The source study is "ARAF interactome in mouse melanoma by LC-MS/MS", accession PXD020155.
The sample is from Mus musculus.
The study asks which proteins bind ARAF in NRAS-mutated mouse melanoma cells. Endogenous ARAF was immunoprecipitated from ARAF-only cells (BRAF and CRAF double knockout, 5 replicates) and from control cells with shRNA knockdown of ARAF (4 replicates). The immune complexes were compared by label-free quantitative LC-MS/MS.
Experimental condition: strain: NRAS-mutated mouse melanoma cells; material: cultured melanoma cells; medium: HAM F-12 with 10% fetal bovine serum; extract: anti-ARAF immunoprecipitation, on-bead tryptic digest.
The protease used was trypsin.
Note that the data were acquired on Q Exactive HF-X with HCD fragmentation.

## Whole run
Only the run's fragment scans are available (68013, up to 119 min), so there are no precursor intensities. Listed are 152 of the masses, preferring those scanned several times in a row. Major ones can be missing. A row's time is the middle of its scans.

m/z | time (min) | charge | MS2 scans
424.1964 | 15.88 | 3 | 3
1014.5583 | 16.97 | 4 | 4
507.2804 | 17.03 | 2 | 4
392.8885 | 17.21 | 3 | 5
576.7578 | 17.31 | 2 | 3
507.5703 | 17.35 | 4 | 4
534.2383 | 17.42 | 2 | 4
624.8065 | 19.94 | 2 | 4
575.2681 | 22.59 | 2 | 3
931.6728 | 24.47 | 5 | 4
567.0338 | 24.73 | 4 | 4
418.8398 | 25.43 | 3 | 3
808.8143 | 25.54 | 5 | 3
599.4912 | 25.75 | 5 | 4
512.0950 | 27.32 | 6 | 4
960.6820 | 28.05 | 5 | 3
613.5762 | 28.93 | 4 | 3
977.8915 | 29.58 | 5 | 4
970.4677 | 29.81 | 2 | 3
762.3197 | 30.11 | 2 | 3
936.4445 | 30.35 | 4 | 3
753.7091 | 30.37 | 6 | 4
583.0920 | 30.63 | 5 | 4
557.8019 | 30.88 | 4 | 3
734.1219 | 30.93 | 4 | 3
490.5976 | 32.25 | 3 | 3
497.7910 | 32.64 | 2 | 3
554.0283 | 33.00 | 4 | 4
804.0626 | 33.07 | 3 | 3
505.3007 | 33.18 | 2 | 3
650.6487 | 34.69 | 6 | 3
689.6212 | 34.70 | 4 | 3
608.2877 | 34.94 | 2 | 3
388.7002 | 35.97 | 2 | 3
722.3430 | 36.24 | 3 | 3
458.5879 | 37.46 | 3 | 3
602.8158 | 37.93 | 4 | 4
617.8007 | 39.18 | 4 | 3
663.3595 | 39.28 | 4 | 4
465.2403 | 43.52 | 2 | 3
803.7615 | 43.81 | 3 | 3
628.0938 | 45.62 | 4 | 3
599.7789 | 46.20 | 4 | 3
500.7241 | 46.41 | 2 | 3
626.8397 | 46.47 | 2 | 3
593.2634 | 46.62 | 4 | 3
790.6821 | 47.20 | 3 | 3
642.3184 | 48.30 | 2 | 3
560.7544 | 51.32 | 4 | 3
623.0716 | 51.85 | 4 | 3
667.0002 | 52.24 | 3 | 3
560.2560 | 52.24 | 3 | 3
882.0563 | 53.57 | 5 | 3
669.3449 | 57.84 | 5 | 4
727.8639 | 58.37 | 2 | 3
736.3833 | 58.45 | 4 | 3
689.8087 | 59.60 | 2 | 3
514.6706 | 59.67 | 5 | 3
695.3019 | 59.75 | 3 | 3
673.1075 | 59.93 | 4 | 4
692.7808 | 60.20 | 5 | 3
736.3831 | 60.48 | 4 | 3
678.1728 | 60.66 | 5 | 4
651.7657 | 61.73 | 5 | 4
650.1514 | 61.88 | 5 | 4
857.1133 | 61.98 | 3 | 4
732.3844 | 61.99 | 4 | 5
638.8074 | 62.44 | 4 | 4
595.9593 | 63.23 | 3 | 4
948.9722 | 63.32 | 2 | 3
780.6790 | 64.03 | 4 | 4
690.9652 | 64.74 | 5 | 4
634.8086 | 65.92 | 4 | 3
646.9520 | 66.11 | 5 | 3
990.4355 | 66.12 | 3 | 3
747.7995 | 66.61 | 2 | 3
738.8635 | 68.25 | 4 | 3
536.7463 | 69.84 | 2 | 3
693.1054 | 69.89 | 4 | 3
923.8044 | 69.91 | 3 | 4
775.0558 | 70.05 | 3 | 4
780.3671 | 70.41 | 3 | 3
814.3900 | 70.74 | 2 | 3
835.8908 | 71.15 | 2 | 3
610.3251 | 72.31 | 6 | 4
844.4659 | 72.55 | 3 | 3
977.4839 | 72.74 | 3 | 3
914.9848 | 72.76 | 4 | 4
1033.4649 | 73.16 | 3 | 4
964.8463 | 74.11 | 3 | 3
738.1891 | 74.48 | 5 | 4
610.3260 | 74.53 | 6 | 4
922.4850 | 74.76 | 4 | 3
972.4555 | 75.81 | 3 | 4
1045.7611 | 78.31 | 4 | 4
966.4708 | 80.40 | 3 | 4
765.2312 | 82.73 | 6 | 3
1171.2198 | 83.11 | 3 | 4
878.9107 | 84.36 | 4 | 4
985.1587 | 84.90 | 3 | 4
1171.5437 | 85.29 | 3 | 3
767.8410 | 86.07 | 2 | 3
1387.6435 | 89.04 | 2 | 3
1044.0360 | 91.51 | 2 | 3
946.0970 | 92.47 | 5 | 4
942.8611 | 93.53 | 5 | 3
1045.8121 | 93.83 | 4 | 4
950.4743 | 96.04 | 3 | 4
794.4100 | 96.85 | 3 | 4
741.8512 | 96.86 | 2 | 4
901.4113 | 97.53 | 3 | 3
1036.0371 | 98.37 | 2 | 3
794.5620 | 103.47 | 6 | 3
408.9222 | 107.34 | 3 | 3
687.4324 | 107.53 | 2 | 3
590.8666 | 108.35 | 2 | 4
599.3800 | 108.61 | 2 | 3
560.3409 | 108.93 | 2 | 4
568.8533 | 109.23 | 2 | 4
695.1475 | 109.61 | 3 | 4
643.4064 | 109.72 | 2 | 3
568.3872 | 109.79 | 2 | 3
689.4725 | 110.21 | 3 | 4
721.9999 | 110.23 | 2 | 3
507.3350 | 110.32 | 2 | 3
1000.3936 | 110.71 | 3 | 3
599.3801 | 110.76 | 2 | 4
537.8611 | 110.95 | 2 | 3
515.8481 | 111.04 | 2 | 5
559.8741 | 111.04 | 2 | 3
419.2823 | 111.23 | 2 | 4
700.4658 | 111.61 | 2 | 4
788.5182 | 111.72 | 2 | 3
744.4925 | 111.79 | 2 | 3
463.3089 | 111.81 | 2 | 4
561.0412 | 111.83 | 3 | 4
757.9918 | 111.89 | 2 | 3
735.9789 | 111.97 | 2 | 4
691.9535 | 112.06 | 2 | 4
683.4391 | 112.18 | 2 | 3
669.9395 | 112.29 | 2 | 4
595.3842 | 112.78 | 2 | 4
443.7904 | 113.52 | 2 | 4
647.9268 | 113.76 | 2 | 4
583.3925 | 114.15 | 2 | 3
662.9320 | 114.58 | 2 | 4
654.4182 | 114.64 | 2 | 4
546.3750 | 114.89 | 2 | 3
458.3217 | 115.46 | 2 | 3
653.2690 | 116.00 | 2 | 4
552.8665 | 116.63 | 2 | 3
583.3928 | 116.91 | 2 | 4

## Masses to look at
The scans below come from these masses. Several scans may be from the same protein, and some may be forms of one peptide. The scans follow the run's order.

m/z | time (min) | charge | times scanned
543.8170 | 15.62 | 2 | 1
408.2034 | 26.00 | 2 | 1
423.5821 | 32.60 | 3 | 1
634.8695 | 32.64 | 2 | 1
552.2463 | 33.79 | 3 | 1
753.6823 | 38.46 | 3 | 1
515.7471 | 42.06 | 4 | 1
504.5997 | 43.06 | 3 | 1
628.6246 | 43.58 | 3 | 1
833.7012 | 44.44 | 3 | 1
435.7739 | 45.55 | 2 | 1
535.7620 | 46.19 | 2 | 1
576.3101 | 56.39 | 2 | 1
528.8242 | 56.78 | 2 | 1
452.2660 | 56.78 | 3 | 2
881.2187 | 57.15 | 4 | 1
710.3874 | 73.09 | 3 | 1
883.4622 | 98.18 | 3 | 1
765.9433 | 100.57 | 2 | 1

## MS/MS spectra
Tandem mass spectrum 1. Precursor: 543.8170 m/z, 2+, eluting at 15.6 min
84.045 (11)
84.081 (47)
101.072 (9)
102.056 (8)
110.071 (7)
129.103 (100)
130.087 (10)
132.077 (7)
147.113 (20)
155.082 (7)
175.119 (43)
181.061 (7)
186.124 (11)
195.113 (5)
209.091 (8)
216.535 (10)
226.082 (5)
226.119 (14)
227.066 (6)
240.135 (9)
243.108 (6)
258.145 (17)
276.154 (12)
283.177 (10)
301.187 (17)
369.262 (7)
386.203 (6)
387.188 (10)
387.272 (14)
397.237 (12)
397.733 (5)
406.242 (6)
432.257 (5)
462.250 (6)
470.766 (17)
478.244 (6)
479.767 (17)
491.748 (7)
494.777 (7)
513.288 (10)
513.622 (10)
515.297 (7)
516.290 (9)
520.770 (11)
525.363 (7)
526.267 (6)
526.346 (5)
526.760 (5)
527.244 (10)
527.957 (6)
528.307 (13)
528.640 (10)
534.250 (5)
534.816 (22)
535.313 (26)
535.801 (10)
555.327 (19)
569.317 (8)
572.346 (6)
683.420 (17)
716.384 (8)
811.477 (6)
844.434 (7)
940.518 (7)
What each peak is:
- y1, 147.113
- y2, 276.154
- b5, 555.327
- b6, 683.420
- b7, 811.477
- b7++, 406.242
- b8, 940.518
- b8++, 470.766
- y1-H2O, 129.103
- y1-NH3, 130.087
- y2-H2O, 258.145
- y3-H2O, 386.203
- y3-NH3, 387.188
- b7-H2O++, 397.237
- b7-NH3++, 397.733
- b8-NH3++, 462.250
- p-H2O++, 534.816
- immonium E-H2O, 84.045
- immonium K-NH3, 84.081
- immonium Q, 101.072
- immonium E, 102.056
- p-H2O++ 13C, 535.313
Peptide matches:
1. RVVAEKQEK, 99%

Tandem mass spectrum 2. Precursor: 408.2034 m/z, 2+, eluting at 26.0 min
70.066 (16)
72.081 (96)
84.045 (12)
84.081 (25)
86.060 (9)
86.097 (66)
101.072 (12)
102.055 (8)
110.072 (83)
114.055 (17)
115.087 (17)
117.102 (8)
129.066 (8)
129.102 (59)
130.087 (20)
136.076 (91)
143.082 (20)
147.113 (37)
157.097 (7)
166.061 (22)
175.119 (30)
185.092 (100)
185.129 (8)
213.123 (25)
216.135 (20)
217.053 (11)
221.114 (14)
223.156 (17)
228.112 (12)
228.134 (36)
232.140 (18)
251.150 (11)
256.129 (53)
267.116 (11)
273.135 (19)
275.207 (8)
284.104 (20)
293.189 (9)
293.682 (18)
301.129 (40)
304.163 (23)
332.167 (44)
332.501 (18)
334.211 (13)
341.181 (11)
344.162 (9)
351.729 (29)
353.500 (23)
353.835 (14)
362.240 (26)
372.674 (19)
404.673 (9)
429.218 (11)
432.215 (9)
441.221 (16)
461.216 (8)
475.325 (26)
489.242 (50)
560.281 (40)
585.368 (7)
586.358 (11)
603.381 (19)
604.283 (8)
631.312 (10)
What each peak is:
- y1, 175.119
- y2, 232.140
- y4, 432.215
- y5, 489.242
- y6, 560.281
- y7, 631.312
- b1, 114.055
- b2, 185.092
- b3, 256.129
- a1, 86.060
- a2, 157.097
- a3, 228.134
- immonium E-H2O, 84.045
- immonium E, 102.055
Peptide matches:
1. [+42.0106]-AAAAGAEGR, 99%

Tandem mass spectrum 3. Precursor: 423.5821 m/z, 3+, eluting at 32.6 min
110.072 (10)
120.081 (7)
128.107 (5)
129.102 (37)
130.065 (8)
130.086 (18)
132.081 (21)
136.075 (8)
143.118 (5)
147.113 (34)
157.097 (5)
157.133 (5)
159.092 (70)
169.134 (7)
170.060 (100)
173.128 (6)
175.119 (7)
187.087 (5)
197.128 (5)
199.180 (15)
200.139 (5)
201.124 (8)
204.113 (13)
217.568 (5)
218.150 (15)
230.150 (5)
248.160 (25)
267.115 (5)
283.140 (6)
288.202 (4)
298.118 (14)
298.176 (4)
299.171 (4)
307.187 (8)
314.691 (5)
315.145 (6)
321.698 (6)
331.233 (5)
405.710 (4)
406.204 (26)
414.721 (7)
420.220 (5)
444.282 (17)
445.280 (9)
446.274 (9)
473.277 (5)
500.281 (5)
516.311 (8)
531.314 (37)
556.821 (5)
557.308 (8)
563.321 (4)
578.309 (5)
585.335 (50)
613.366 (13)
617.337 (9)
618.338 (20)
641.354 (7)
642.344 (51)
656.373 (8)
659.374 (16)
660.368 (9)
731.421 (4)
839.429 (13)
What each peak is:
- y1, 147.113
- y2, 218.150
- y3, 331.233
- y4, 445.280
- y5, 516.311
- y6, 613.366
- y6++, 307.187
- y9++, 500.281
- y10++, 556.821
- y11++, 585.335
- b2, 157.097
- b6, 656.373
- y1-NH3, 130.086
- y2-H2O, 200.139
- y2-NH3, 201.124
- a2, 129.102
- internal PAN, 283.140
- internal ANL, 299.171
Peptide matches:
1. VGIRETPANLAK, 99%

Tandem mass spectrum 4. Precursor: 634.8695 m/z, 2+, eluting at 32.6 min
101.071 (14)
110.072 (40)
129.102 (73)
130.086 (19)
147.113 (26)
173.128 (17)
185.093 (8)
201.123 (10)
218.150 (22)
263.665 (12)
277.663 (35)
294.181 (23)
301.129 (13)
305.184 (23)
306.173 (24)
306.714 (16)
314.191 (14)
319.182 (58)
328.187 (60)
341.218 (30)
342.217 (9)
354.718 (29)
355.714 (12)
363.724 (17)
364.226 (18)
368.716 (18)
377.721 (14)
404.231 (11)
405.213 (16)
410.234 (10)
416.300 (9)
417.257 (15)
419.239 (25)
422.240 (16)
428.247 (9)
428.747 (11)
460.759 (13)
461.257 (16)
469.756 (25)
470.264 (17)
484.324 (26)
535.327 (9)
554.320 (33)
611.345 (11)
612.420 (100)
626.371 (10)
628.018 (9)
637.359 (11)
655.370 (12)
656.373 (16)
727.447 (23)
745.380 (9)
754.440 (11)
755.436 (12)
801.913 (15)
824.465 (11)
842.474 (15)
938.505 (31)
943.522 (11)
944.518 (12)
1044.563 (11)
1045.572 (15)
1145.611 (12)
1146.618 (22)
Same neutral mass as scan 3, at another charge and at about the same time. Recurring here: scan 3's b6, y1 and y2.
What each peak is:
- y1, 147.113
- y2, 218.150
- b6, 656.373
- b8, 824.465
- b9, 938.505
- b9++, 469.756
- y1-NH3, 130.086
- y2-NH3, 201.123
- y4-NH3, 428.247
- a2, 129.102
Peptide matches:
1. VGIRETPANLAK, 99%

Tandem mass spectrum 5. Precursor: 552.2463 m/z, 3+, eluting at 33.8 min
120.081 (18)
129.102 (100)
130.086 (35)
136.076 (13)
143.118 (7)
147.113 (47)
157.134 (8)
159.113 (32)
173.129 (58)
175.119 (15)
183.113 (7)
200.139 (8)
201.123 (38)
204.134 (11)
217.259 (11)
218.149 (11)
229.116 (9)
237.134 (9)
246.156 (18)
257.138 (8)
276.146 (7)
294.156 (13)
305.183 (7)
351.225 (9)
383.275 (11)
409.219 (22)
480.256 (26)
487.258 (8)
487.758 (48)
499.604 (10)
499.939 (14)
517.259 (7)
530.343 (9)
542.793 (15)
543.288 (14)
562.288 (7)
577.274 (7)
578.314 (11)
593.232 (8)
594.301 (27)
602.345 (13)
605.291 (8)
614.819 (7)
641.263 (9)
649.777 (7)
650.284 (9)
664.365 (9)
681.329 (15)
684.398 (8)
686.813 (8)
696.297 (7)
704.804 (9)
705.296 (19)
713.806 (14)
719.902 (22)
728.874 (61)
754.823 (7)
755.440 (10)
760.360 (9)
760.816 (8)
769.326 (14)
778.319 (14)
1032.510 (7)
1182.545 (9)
What each peak is:
- y1, 147.113
- y11++, 593.232
- y12++, 649.777
- y13++, 713.806
- y14++, 778.319
- b2, 229.116
- y1-H2O, 129.102
- y1-NH3, 130.086
- y12-NH3++, 641.263
- y13-H2O++, 704.804
- y13-NH3++, 705.296
- y14-H2O++, 769.326
- a2, 201.123
- y12++ 13C, 650.284
Peptide matches:
1. VEQLGAEGNVEESQK with a calcium ion in place of two protons (+37.947 Da); the site is not settled, 40%

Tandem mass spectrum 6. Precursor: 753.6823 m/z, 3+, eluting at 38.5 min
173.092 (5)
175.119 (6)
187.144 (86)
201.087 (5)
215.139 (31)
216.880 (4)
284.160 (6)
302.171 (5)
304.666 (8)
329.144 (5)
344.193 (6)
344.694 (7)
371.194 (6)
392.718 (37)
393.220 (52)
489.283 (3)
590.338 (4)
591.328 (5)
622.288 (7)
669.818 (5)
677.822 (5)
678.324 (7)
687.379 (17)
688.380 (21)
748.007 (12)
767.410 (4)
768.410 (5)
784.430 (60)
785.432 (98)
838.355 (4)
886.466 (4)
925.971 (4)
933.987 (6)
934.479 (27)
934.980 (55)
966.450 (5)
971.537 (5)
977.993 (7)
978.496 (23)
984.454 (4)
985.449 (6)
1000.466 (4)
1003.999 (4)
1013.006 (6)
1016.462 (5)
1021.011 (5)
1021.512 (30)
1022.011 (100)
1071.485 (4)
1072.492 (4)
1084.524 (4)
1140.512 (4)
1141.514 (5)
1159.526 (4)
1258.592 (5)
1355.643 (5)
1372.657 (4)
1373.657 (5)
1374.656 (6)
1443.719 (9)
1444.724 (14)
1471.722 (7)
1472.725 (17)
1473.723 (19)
What each peak is:
- y1, 175.119
- y4++, 304.666
- y9++, 622.288
- b10, 1016.462
- p-NH3+++, 748.007
Peptide matches:
1. RSEGVVSGEDYEEVDRYNR, 60%

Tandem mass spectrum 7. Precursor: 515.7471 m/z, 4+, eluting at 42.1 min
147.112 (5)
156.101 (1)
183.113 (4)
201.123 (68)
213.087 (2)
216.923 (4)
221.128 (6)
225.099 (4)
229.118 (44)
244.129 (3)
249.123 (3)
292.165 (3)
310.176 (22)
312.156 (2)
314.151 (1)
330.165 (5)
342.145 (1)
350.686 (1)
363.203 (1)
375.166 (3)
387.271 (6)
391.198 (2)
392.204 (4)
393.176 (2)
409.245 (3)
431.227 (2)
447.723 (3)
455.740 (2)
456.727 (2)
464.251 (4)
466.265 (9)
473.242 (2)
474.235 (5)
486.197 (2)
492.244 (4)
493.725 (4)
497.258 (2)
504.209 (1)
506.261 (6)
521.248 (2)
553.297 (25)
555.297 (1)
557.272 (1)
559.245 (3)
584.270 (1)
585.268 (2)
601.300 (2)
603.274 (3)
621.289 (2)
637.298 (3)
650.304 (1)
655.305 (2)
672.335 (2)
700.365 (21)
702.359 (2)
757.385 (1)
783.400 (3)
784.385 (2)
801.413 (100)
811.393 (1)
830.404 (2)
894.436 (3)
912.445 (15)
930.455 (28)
What each peak is:
- y1, 147.112
- y2, 310.176
- y3, 473.242
- y4, 601.300
- y5, 672.335
- y7, 830.404
- b2, 225.099
- b9++, 493.725
- b10++, 559.245
- b16+++, 584.270
- y2-H2O, 292.165
- y5-NH3, 655.305
- y10-H2O++, 557.272
- b12-H2O++, 650.304
Peptide matches:
1. SHSGEFRQGMISAAQYYK, 90%
Probable second peptide in the scan: VETFSGVYK (2+, m/z 515.27): b2 229.118, b3 330.165, y3 409.245, y4 466.265, y5 553.297, b6 621.289, y6 700.365, y7 801.413, y8 930.455

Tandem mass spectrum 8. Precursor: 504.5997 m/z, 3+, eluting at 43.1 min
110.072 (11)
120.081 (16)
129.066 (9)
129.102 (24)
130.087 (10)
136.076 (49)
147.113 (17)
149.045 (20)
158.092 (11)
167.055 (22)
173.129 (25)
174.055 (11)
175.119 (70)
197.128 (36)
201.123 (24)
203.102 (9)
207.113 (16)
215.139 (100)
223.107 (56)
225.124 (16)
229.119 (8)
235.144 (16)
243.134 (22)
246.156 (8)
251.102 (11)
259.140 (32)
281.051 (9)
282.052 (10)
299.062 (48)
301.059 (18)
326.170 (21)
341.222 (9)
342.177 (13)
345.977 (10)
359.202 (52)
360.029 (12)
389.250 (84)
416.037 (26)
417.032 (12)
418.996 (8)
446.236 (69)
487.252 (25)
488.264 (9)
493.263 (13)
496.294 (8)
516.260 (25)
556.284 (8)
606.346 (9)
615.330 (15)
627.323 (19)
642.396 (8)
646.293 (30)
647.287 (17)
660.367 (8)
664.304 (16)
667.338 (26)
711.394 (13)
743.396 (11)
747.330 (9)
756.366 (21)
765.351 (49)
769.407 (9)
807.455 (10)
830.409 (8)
What each peak is:
- y1, 147.113
- y5, 493.263
- y6, 606.346
- y7, 769.407
- b4, 516.260
- b5, 615.330
- b6, 743.396
- y1-H2O, 129.102
- y1-NH3, 130.087
- a4, 488.264
- immonium Y, 136.076
Peptide matches:
1. REMVVQYISATSK, 90%

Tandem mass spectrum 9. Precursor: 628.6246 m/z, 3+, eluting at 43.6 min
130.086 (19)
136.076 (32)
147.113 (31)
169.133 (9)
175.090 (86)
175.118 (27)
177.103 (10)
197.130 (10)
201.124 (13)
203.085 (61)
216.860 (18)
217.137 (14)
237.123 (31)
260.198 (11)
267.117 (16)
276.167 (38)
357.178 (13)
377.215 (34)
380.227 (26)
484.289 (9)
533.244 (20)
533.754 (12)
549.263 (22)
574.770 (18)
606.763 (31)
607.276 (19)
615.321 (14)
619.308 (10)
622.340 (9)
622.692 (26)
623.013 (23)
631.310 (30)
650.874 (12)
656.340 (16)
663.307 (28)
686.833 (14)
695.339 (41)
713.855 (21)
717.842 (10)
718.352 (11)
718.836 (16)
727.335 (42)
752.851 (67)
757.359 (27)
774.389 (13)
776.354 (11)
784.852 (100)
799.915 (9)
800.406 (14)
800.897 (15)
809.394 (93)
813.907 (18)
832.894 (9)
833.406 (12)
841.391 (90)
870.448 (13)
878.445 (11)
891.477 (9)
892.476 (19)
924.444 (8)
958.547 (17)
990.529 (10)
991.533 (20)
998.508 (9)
What each peak is:
- y1, 175.118
- y2, 276.167
- y3, 377.215
- y5, 549.263
- y10++, 533.244
- y11++, 606.763
- y12++, 663.307
- y13++, 727.335
- y14++, 784.852
- y15++, 841.391
- b2, 203.085
- y11-CH4SO++, 574.770
- y12-CH4SO++, 631.310
- y13-CH4SO++, 695.339
- y13-NH3++, 718.836
- y14-CH4SO++, 752.851
- y15-CH4SO++, 809.394
- y15-NH3++, 832.894
- a2, 175.090
- internal LDQ, 357.178
Peptide matches:
1. AMLDQLM[+15.9949]GTSRDGDTTR, 99%

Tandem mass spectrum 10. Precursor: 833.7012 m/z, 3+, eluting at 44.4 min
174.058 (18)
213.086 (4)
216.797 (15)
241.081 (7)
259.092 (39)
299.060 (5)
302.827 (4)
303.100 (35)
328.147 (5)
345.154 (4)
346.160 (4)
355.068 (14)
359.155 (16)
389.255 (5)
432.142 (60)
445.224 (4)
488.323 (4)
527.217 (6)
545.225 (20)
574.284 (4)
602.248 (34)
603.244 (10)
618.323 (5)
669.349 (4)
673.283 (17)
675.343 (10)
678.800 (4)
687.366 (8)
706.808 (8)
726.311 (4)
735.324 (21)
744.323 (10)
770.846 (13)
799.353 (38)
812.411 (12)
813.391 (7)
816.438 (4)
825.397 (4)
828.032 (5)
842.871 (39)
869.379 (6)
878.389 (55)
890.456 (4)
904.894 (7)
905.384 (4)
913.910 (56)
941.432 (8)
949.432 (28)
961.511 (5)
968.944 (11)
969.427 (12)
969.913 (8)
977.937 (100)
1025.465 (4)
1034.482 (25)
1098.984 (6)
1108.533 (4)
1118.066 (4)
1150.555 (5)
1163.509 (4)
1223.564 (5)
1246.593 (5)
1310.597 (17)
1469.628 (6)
What each peak is:
- y6, 618.323
- y7, 675.343
- y8, 812.411
- y16++, 706.808
- y17, 1469.628
- y17++, 735.324
- y18++, 770.846
- y19++, 799.353
- y20++, 842.871
- y21++, 878.389
- y22++, 913.910
- y23++, 949.432
- y24++, 977.937
- y25++, 1034.482
- y26++, 1098.984
- y27++, 1163.509
- b1, 174.058
- b2, 303.100
- b3, 432.142
- b4, 545.225
- b5, 602.248
- b6, 673.283
- b7, 744.323
- y13-H2O, 1223.564
- y21-H2O++, 869.379
- y22-H2O++, 904.894
- y22-NH3++, 905.384
- y24-H2O++, 968.944
- y24-NH3++, 969.427
- y25-H2O++, 1025.465
- b4-H2O, 527.217
- b7-H2O, 726.311
- p-NH3+++, 828.032
- internal EE-H2O, 241.081
- internal EE, 259.092
Peptide matches:
1. [+42.0106]-MEELGAAASGAGGGGGGGEEHGGGRSNK, 99%

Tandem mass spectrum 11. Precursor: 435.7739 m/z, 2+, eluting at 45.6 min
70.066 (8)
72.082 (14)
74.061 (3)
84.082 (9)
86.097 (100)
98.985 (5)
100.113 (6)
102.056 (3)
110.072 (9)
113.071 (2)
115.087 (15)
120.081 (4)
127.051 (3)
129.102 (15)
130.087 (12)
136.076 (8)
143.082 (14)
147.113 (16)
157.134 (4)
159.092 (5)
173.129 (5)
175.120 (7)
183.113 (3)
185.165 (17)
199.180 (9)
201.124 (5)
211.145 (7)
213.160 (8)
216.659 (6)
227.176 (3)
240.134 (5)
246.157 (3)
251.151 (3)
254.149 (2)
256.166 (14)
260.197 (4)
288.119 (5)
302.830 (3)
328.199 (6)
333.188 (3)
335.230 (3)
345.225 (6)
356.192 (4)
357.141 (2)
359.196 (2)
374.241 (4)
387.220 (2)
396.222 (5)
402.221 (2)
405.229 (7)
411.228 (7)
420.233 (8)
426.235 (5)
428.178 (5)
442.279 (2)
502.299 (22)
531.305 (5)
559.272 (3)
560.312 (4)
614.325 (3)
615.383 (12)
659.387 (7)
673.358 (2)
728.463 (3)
What each peak is:
- y1, 147.113
- y2, 260.197
- y4, 374.241
- y6, 502.299
- y7, 615.383
- y8, 728.463
- b2, 143.082
- b3, 256.166
- y1-H2O, 129.102
- y1-NH3, 130.087
- a2, 115.087
- internal LL-CO, 199.180
- internal LL, 227.176
- immonium K-NH3, 84.082
- immonium L/I, 86.097
Peptide matches:
1. AALLGAGGLK, 99%

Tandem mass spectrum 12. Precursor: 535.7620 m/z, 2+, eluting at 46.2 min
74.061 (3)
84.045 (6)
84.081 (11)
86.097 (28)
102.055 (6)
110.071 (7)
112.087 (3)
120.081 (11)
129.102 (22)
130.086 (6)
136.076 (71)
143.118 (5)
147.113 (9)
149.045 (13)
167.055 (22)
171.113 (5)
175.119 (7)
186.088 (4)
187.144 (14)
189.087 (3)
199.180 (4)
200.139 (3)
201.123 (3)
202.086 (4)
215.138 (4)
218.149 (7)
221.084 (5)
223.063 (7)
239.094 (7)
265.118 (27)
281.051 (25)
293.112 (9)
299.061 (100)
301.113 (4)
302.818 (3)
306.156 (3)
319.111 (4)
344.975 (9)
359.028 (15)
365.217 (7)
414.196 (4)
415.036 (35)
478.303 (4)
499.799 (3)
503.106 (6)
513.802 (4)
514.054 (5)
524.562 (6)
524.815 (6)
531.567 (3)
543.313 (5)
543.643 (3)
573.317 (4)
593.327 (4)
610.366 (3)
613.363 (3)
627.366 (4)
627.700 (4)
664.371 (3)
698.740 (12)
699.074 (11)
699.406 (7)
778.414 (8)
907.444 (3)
What each peak is:
- y1, 147.113
- y2, 218.149
- y3, 365.217
- y4, 478.303
- y5, 593.327
- y6, 664.371
- y7, 778.414
- y8, 907.444
- b2, 293.112
- y1-H2O, 129.102
- y1-NH3, 130.086
- y2-H2O, 200.139
- y2-NH3, 201.123
- a2, 265.118
- internal NAD, 301.113
- internal NADL, 414.196
- immonium E-H2O, 84.045
- immonium K-NH3, 84.081
- immonium L/I, 86.097
- immonium E, 102.055
- immonium F, 120.081
- immonium Y, 136.076
Peptide matches:
1. YENADLFAK, 99%

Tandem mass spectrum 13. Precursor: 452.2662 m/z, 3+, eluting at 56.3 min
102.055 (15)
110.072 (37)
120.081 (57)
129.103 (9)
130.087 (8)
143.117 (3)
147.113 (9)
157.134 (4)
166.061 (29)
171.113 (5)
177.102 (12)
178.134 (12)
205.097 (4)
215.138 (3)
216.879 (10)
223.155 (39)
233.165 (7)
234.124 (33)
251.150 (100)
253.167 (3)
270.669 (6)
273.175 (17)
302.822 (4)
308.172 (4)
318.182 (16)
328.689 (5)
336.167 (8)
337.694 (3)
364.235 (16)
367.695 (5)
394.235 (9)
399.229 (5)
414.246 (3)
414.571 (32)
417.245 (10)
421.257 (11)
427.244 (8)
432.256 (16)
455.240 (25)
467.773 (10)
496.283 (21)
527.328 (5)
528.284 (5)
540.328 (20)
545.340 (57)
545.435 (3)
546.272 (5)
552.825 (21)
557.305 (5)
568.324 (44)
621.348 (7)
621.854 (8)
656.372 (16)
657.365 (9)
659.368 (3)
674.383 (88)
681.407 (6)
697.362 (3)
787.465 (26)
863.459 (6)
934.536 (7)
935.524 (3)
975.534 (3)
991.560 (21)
What each peak is:
- y1, 147.113
- y3, 432.256
- y4, 545.340
- y4++, 273.175
- y5, 674.383
- y5++, 337.694
- y6, 787.465
- y6++, 394.235
- y7, 934.536
- y7++, 467.773
- y8, 991.560
- y8++, 496.283
- y9++, 552.825
- y10++, 621.348
- y10+++, 414.571
- b2, 251.150
- b3, 364.235
- b4, 421.257
- b5, 568.324
- b6, 681.407
- b9++, 540.328
- y1-H2O, 129.103
- y1-NH3, 130.087
- y3-H2O, 414.246
- y4-H2O, 527.328
- y5-H2O, 656.372
- y5-NH3, 657.365
- y5-H2O++, 328.689
- a2, 223.155
- internal LG-CO, 143.117
- internal LG, 171.113
- internal GF-CO, 177.102
- internal GF, 205.097
- internal HLG, 308.172
- internal LGF, 318.182
- internal HLGF, 455.240
- immonium E, 102.055
- immonium H, 110.072
- immonium F, 120.081
- y10++ 13C, 621.854
Peptide matches:
1. LHLGFIEIREK, 99%

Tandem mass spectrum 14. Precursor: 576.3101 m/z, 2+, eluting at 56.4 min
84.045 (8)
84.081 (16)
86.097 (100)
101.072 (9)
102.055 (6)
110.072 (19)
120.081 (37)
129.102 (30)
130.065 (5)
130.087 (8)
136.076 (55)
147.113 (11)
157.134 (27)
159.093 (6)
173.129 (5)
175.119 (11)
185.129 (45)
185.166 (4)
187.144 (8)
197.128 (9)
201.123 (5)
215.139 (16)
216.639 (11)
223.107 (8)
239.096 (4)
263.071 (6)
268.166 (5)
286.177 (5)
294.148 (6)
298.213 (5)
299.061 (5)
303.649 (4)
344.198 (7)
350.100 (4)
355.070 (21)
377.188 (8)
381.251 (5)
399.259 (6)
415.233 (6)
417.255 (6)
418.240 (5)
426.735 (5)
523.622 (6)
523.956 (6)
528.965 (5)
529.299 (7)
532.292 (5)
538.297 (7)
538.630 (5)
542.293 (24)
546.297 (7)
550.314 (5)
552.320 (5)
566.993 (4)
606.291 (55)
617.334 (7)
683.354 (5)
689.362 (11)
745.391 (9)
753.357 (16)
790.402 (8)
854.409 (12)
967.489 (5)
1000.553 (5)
What each peak is:
- y1, 147.113
- y2, 294.148
- y5, 606.291
- y5++, 303.649
- y6, 753.357
- y6++, 377.188
- y7, 854.409
- y8, 967.489
- b2, 185.129
- b3, 298.213
- b4, 399.259
- y1-H2O, 129.102
- y1-NH3, 130.087
- y5-CH4SO, 542.293
- y6-CH4SO, 689.362
- b4-H2O, 381.251
- a2, 157.134
- internal LT-CO, 187.144
- internal LT-H2O, 197.128
- internal LT, 215.139
- internal ALT-H2O, 268.166
- internal ALT, 286.177
- immonium Q-NH3, 84.045
- immonium K-NH3, 84.081
- immonium L/I, 86.097
- immonium Q, 101.072
- immonium F, 120.081
Peptide matches:
1. LALTFPSQM[+15.9949]K, 99%

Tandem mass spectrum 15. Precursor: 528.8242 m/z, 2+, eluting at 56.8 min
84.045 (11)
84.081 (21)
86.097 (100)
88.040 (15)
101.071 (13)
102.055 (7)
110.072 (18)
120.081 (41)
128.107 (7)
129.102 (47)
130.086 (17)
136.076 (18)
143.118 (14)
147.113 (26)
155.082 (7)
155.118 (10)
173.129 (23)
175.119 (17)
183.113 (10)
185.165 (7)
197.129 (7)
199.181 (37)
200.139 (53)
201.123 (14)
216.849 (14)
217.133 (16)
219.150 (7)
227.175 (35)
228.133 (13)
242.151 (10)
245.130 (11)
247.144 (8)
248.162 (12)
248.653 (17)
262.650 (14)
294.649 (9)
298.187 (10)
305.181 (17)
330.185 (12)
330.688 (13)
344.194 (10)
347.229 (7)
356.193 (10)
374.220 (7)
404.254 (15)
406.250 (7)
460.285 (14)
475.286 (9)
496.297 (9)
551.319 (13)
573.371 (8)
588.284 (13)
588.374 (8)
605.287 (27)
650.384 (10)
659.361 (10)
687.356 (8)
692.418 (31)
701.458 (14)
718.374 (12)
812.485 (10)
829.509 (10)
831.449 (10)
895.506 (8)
What each peak is:
- y1, 147.113
- y3, 347.229
- y4, 475.286
- y5, 588.374
- y6, 701.458
- y7, 829.509
- b2, 228.133
- b3, 356.193
- y1-H2O, 129.102
- y1-NH3, 130.086
- y7-NH3, 812.485
- y7-H2O++, 406.250
- b6-H2O, 692.418
- a2, 200.139
- immonium Q-NH3, 84.045
- immonium K-NH3, 84.081
- immonium L/I, 86.097
- immonium Q, 101.071
Peptide matches:
1. NLQLIQSIK, 99%

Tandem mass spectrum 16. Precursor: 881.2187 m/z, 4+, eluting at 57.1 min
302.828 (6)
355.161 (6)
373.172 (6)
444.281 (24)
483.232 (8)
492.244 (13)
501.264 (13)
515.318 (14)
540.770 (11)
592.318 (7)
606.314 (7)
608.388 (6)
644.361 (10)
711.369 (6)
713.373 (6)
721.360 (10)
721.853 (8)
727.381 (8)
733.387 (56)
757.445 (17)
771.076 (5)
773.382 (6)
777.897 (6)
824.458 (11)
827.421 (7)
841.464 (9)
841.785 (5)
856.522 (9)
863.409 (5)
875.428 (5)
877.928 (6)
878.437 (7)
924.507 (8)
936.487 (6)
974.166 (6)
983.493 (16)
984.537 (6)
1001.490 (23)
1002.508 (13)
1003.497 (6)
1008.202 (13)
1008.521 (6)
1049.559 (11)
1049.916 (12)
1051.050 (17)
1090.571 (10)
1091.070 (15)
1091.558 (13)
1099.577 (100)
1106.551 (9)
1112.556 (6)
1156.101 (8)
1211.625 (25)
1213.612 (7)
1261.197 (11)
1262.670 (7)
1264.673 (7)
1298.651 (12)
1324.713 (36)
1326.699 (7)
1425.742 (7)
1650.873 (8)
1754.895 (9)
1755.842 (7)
What each peak is:
- y4, 444.281
- y5, 515.318
- y6, 644.361
- y7, 757.445
- y8, 856.522
- y14, 1425.742
- y14++, 713.373
- y19++, 1002.508
- y20++, 1051.050
- y21++, 1099.577
- y21+++, 733.387
- y22++, 1156.101
- y22+++, 771.076
- y24++, 1261.197
- b4, 373.172
- b5, 501.264
- b9, 827.421
- b11, 1001.490
- b13, 1211.625
- b13++, 606.314
- b14, 1324.713
- b19++, 936.487
- y21-H2O++, 1090.571
- y21-NH3++, 1091.070
- b4-H2O, 355.161
- b11-H2O, 983.493
- b11-H2O++, 492.244
- b12-H2O++, 540.770
Peptide matches:
1. VGSEKPGATSSPLLPPDHTPKPSGAEQVLEAPLSK, 90%

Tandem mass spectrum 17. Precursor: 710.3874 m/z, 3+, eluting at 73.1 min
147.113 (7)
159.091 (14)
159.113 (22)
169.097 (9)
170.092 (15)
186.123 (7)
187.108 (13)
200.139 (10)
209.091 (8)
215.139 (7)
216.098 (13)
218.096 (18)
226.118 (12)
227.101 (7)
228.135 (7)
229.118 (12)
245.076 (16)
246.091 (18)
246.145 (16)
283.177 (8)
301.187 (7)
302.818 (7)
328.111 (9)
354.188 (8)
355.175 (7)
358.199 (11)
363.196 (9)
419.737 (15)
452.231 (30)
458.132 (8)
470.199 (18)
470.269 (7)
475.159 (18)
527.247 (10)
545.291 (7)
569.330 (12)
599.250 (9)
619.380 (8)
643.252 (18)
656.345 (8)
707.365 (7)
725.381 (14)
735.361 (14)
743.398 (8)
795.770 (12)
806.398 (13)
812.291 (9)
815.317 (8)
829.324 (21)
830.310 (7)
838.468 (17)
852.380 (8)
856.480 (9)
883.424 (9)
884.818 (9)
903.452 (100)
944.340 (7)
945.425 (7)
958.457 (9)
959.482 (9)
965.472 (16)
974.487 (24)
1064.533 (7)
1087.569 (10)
What each peak is:
- y1, 147.113
- y7, 735.361
- y8, 806.398
- y9, 903.452
- y9++, 452.231
- y10, 974.487
- y11, 1087.569
- b2, 187.108
- y2-H2O, 200.139
- b2-H2O, 169.097
- a2, 159.113
- internal PTTVAV, 569.330
Peptide matches:
1. SVPTTVAVSSLLAPATNQSSAK, 90%

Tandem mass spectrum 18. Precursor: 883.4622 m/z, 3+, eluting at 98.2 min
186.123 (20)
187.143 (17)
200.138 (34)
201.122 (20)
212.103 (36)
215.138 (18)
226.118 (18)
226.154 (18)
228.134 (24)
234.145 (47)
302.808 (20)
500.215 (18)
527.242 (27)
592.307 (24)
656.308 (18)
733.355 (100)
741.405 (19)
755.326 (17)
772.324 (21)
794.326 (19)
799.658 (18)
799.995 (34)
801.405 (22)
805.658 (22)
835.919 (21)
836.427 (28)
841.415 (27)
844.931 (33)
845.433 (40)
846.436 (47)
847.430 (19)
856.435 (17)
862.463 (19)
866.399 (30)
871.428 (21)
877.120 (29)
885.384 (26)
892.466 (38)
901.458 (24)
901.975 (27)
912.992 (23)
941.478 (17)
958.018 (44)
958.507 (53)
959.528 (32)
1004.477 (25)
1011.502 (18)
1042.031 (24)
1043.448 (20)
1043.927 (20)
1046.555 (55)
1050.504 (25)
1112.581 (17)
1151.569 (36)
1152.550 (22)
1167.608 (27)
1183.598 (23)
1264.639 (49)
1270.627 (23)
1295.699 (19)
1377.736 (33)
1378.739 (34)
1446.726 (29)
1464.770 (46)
What each peak is: no ion series assigned
Peptide matches: none found

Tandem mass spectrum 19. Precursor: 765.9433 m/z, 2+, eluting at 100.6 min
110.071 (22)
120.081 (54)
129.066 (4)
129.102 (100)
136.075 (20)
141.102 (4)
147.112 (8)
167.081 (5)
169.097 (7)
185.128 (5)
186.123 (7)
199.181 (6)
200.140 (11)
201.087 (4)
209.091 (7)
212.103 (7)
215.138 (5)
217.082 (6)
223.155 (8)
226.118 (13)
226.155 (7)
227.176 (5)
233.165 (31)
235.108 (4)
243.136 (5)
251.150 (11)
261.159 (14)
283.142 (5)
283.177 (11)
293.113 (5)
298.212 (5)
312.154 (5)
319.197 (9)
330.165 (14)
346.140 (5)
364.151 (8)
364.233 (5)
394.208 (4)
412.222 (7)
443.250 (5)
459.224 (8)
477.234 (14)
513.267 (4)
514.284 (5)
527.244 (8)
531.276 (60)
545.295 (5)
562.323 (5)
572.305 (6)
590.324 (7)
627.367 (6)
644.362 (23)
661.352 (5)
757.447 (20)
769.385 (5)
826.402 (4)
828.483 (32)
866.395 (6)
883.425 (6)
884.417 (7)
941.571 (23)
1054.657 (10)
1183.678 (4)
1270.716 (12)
What each peak is:
- y1, 147.112
- y3, 319.197
- y5, 531.276
- y6, 644.362
- y7, 757.447
- y8, 828.483
- y9, 941.571
- y10, 1054.657
- y11, 1183.678
- y12, 1270.716
- b2, 261.159
- b4, 477.234
- b5, 590.324
- y1-H2O, 129.102
- y2-H2O, 200.140
- y5-H2O, 513.267
- b4-H2O, 459.224
- b5-H2O, 572.305
- a2, 233.165
- a5, 562.323
- internal LA, 185.128
- internal LL-CO, 199.181
- internal EL-CO, 215.138
- internal SE, 217.082
- internal LL, 227.176
- internal FS, 235.108
- internal EL, 243.136
- internal LLA, 298.212
- internal SEL-H2O, 312.154
- internal SEL, 330.165
- internal FSE-H2O, 346.140
- internal FSE, 364.151
- internal SELL, 443.250
- immonium F, 120.081
Peptide matches:
1. IFSELLALLPDTAK, 99%

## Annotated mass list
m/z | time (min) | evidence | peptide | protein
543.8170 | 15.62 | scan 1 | RVVAEKQEK | Luc7l2
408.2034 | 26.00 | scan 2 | [+42.0106]-AAAAGAEGR | Znf598
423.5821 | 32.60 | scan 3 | VGIRETPANLAK | Farsb
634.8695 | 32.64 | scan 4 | VGIRETPANLAK | Farsb
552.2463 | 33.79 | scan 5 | VEQLGAEGNVEESQK + a calcium ion in place of two protons (+37.947 Da) (site open) (only a guess) | Luc7l2, if the peptide is right
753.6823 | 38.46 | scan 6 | RSEGVVSGEDYEEVDRYNR (uncertain) | Znf598, if the peptide is right
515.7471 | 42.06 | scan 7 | SHSGEFRQGMISAAQYYK | Znf598
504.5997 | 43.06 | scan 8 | REMVVQYISATSK | Diaph2
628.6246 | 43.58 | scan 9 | AMLDQLM[+15.9949]GTSRDGDTTR | Luc7l2
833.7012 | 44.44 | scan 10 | [+42.0106]-MEELGAAASGAGGGGGGGEEHGGGRSNK | Diaph2
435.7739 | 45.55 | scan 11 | AALLGAGGLK | Dapk3
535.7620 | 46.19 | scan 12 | YENADLFAK | Diaph2
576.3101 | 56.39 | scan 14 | LALTFPSQM[+15.9949]K | Diaph2
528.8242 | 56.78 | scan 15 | NLQLIQSIK | Znf598
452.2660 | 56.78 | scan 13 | LHLGFIEIREK | Luc7l2
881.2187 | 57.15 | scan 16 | VGSEKPGATSSPLLPPDHTPKPSGAEQVLEAPLSK | Znf598
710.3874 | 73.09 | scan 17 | SVPTTVAVSSLLAPATNQSSAK | Znf598
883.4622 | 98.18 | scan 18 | unknown | -
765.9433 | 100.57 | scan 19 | IFSELLALLPDTAK | Znf598

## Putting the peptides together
- Scans 1, 9 and 13: 3 peptides of Putative RNA-binding protein Luc7-like 2 (Luc7l2, Q7TNC4). These scans cover residues 9-25, 214-224 and 230-238 of its 392 residues. Scan 5 may belong here too.
- Scans 2, 7, 15, 16, 17 and 19: 6 peptides of E3 ubiquitin-protein ligase ZNF598 (Znf598, Q80YR4). These scans cover residues 2-10, 560-581, 588-622, 761-769, 784-801 and 814-827 of its 908 residues. Scan 6 may belong here too.
- Scans 8, 10, 12 and 14: 4 peptides of Protein diaphanous homolog 2 (Diaph2, O70566). These scans cover residues 1-28, 128-140 and 662-680 of its 1098 residues.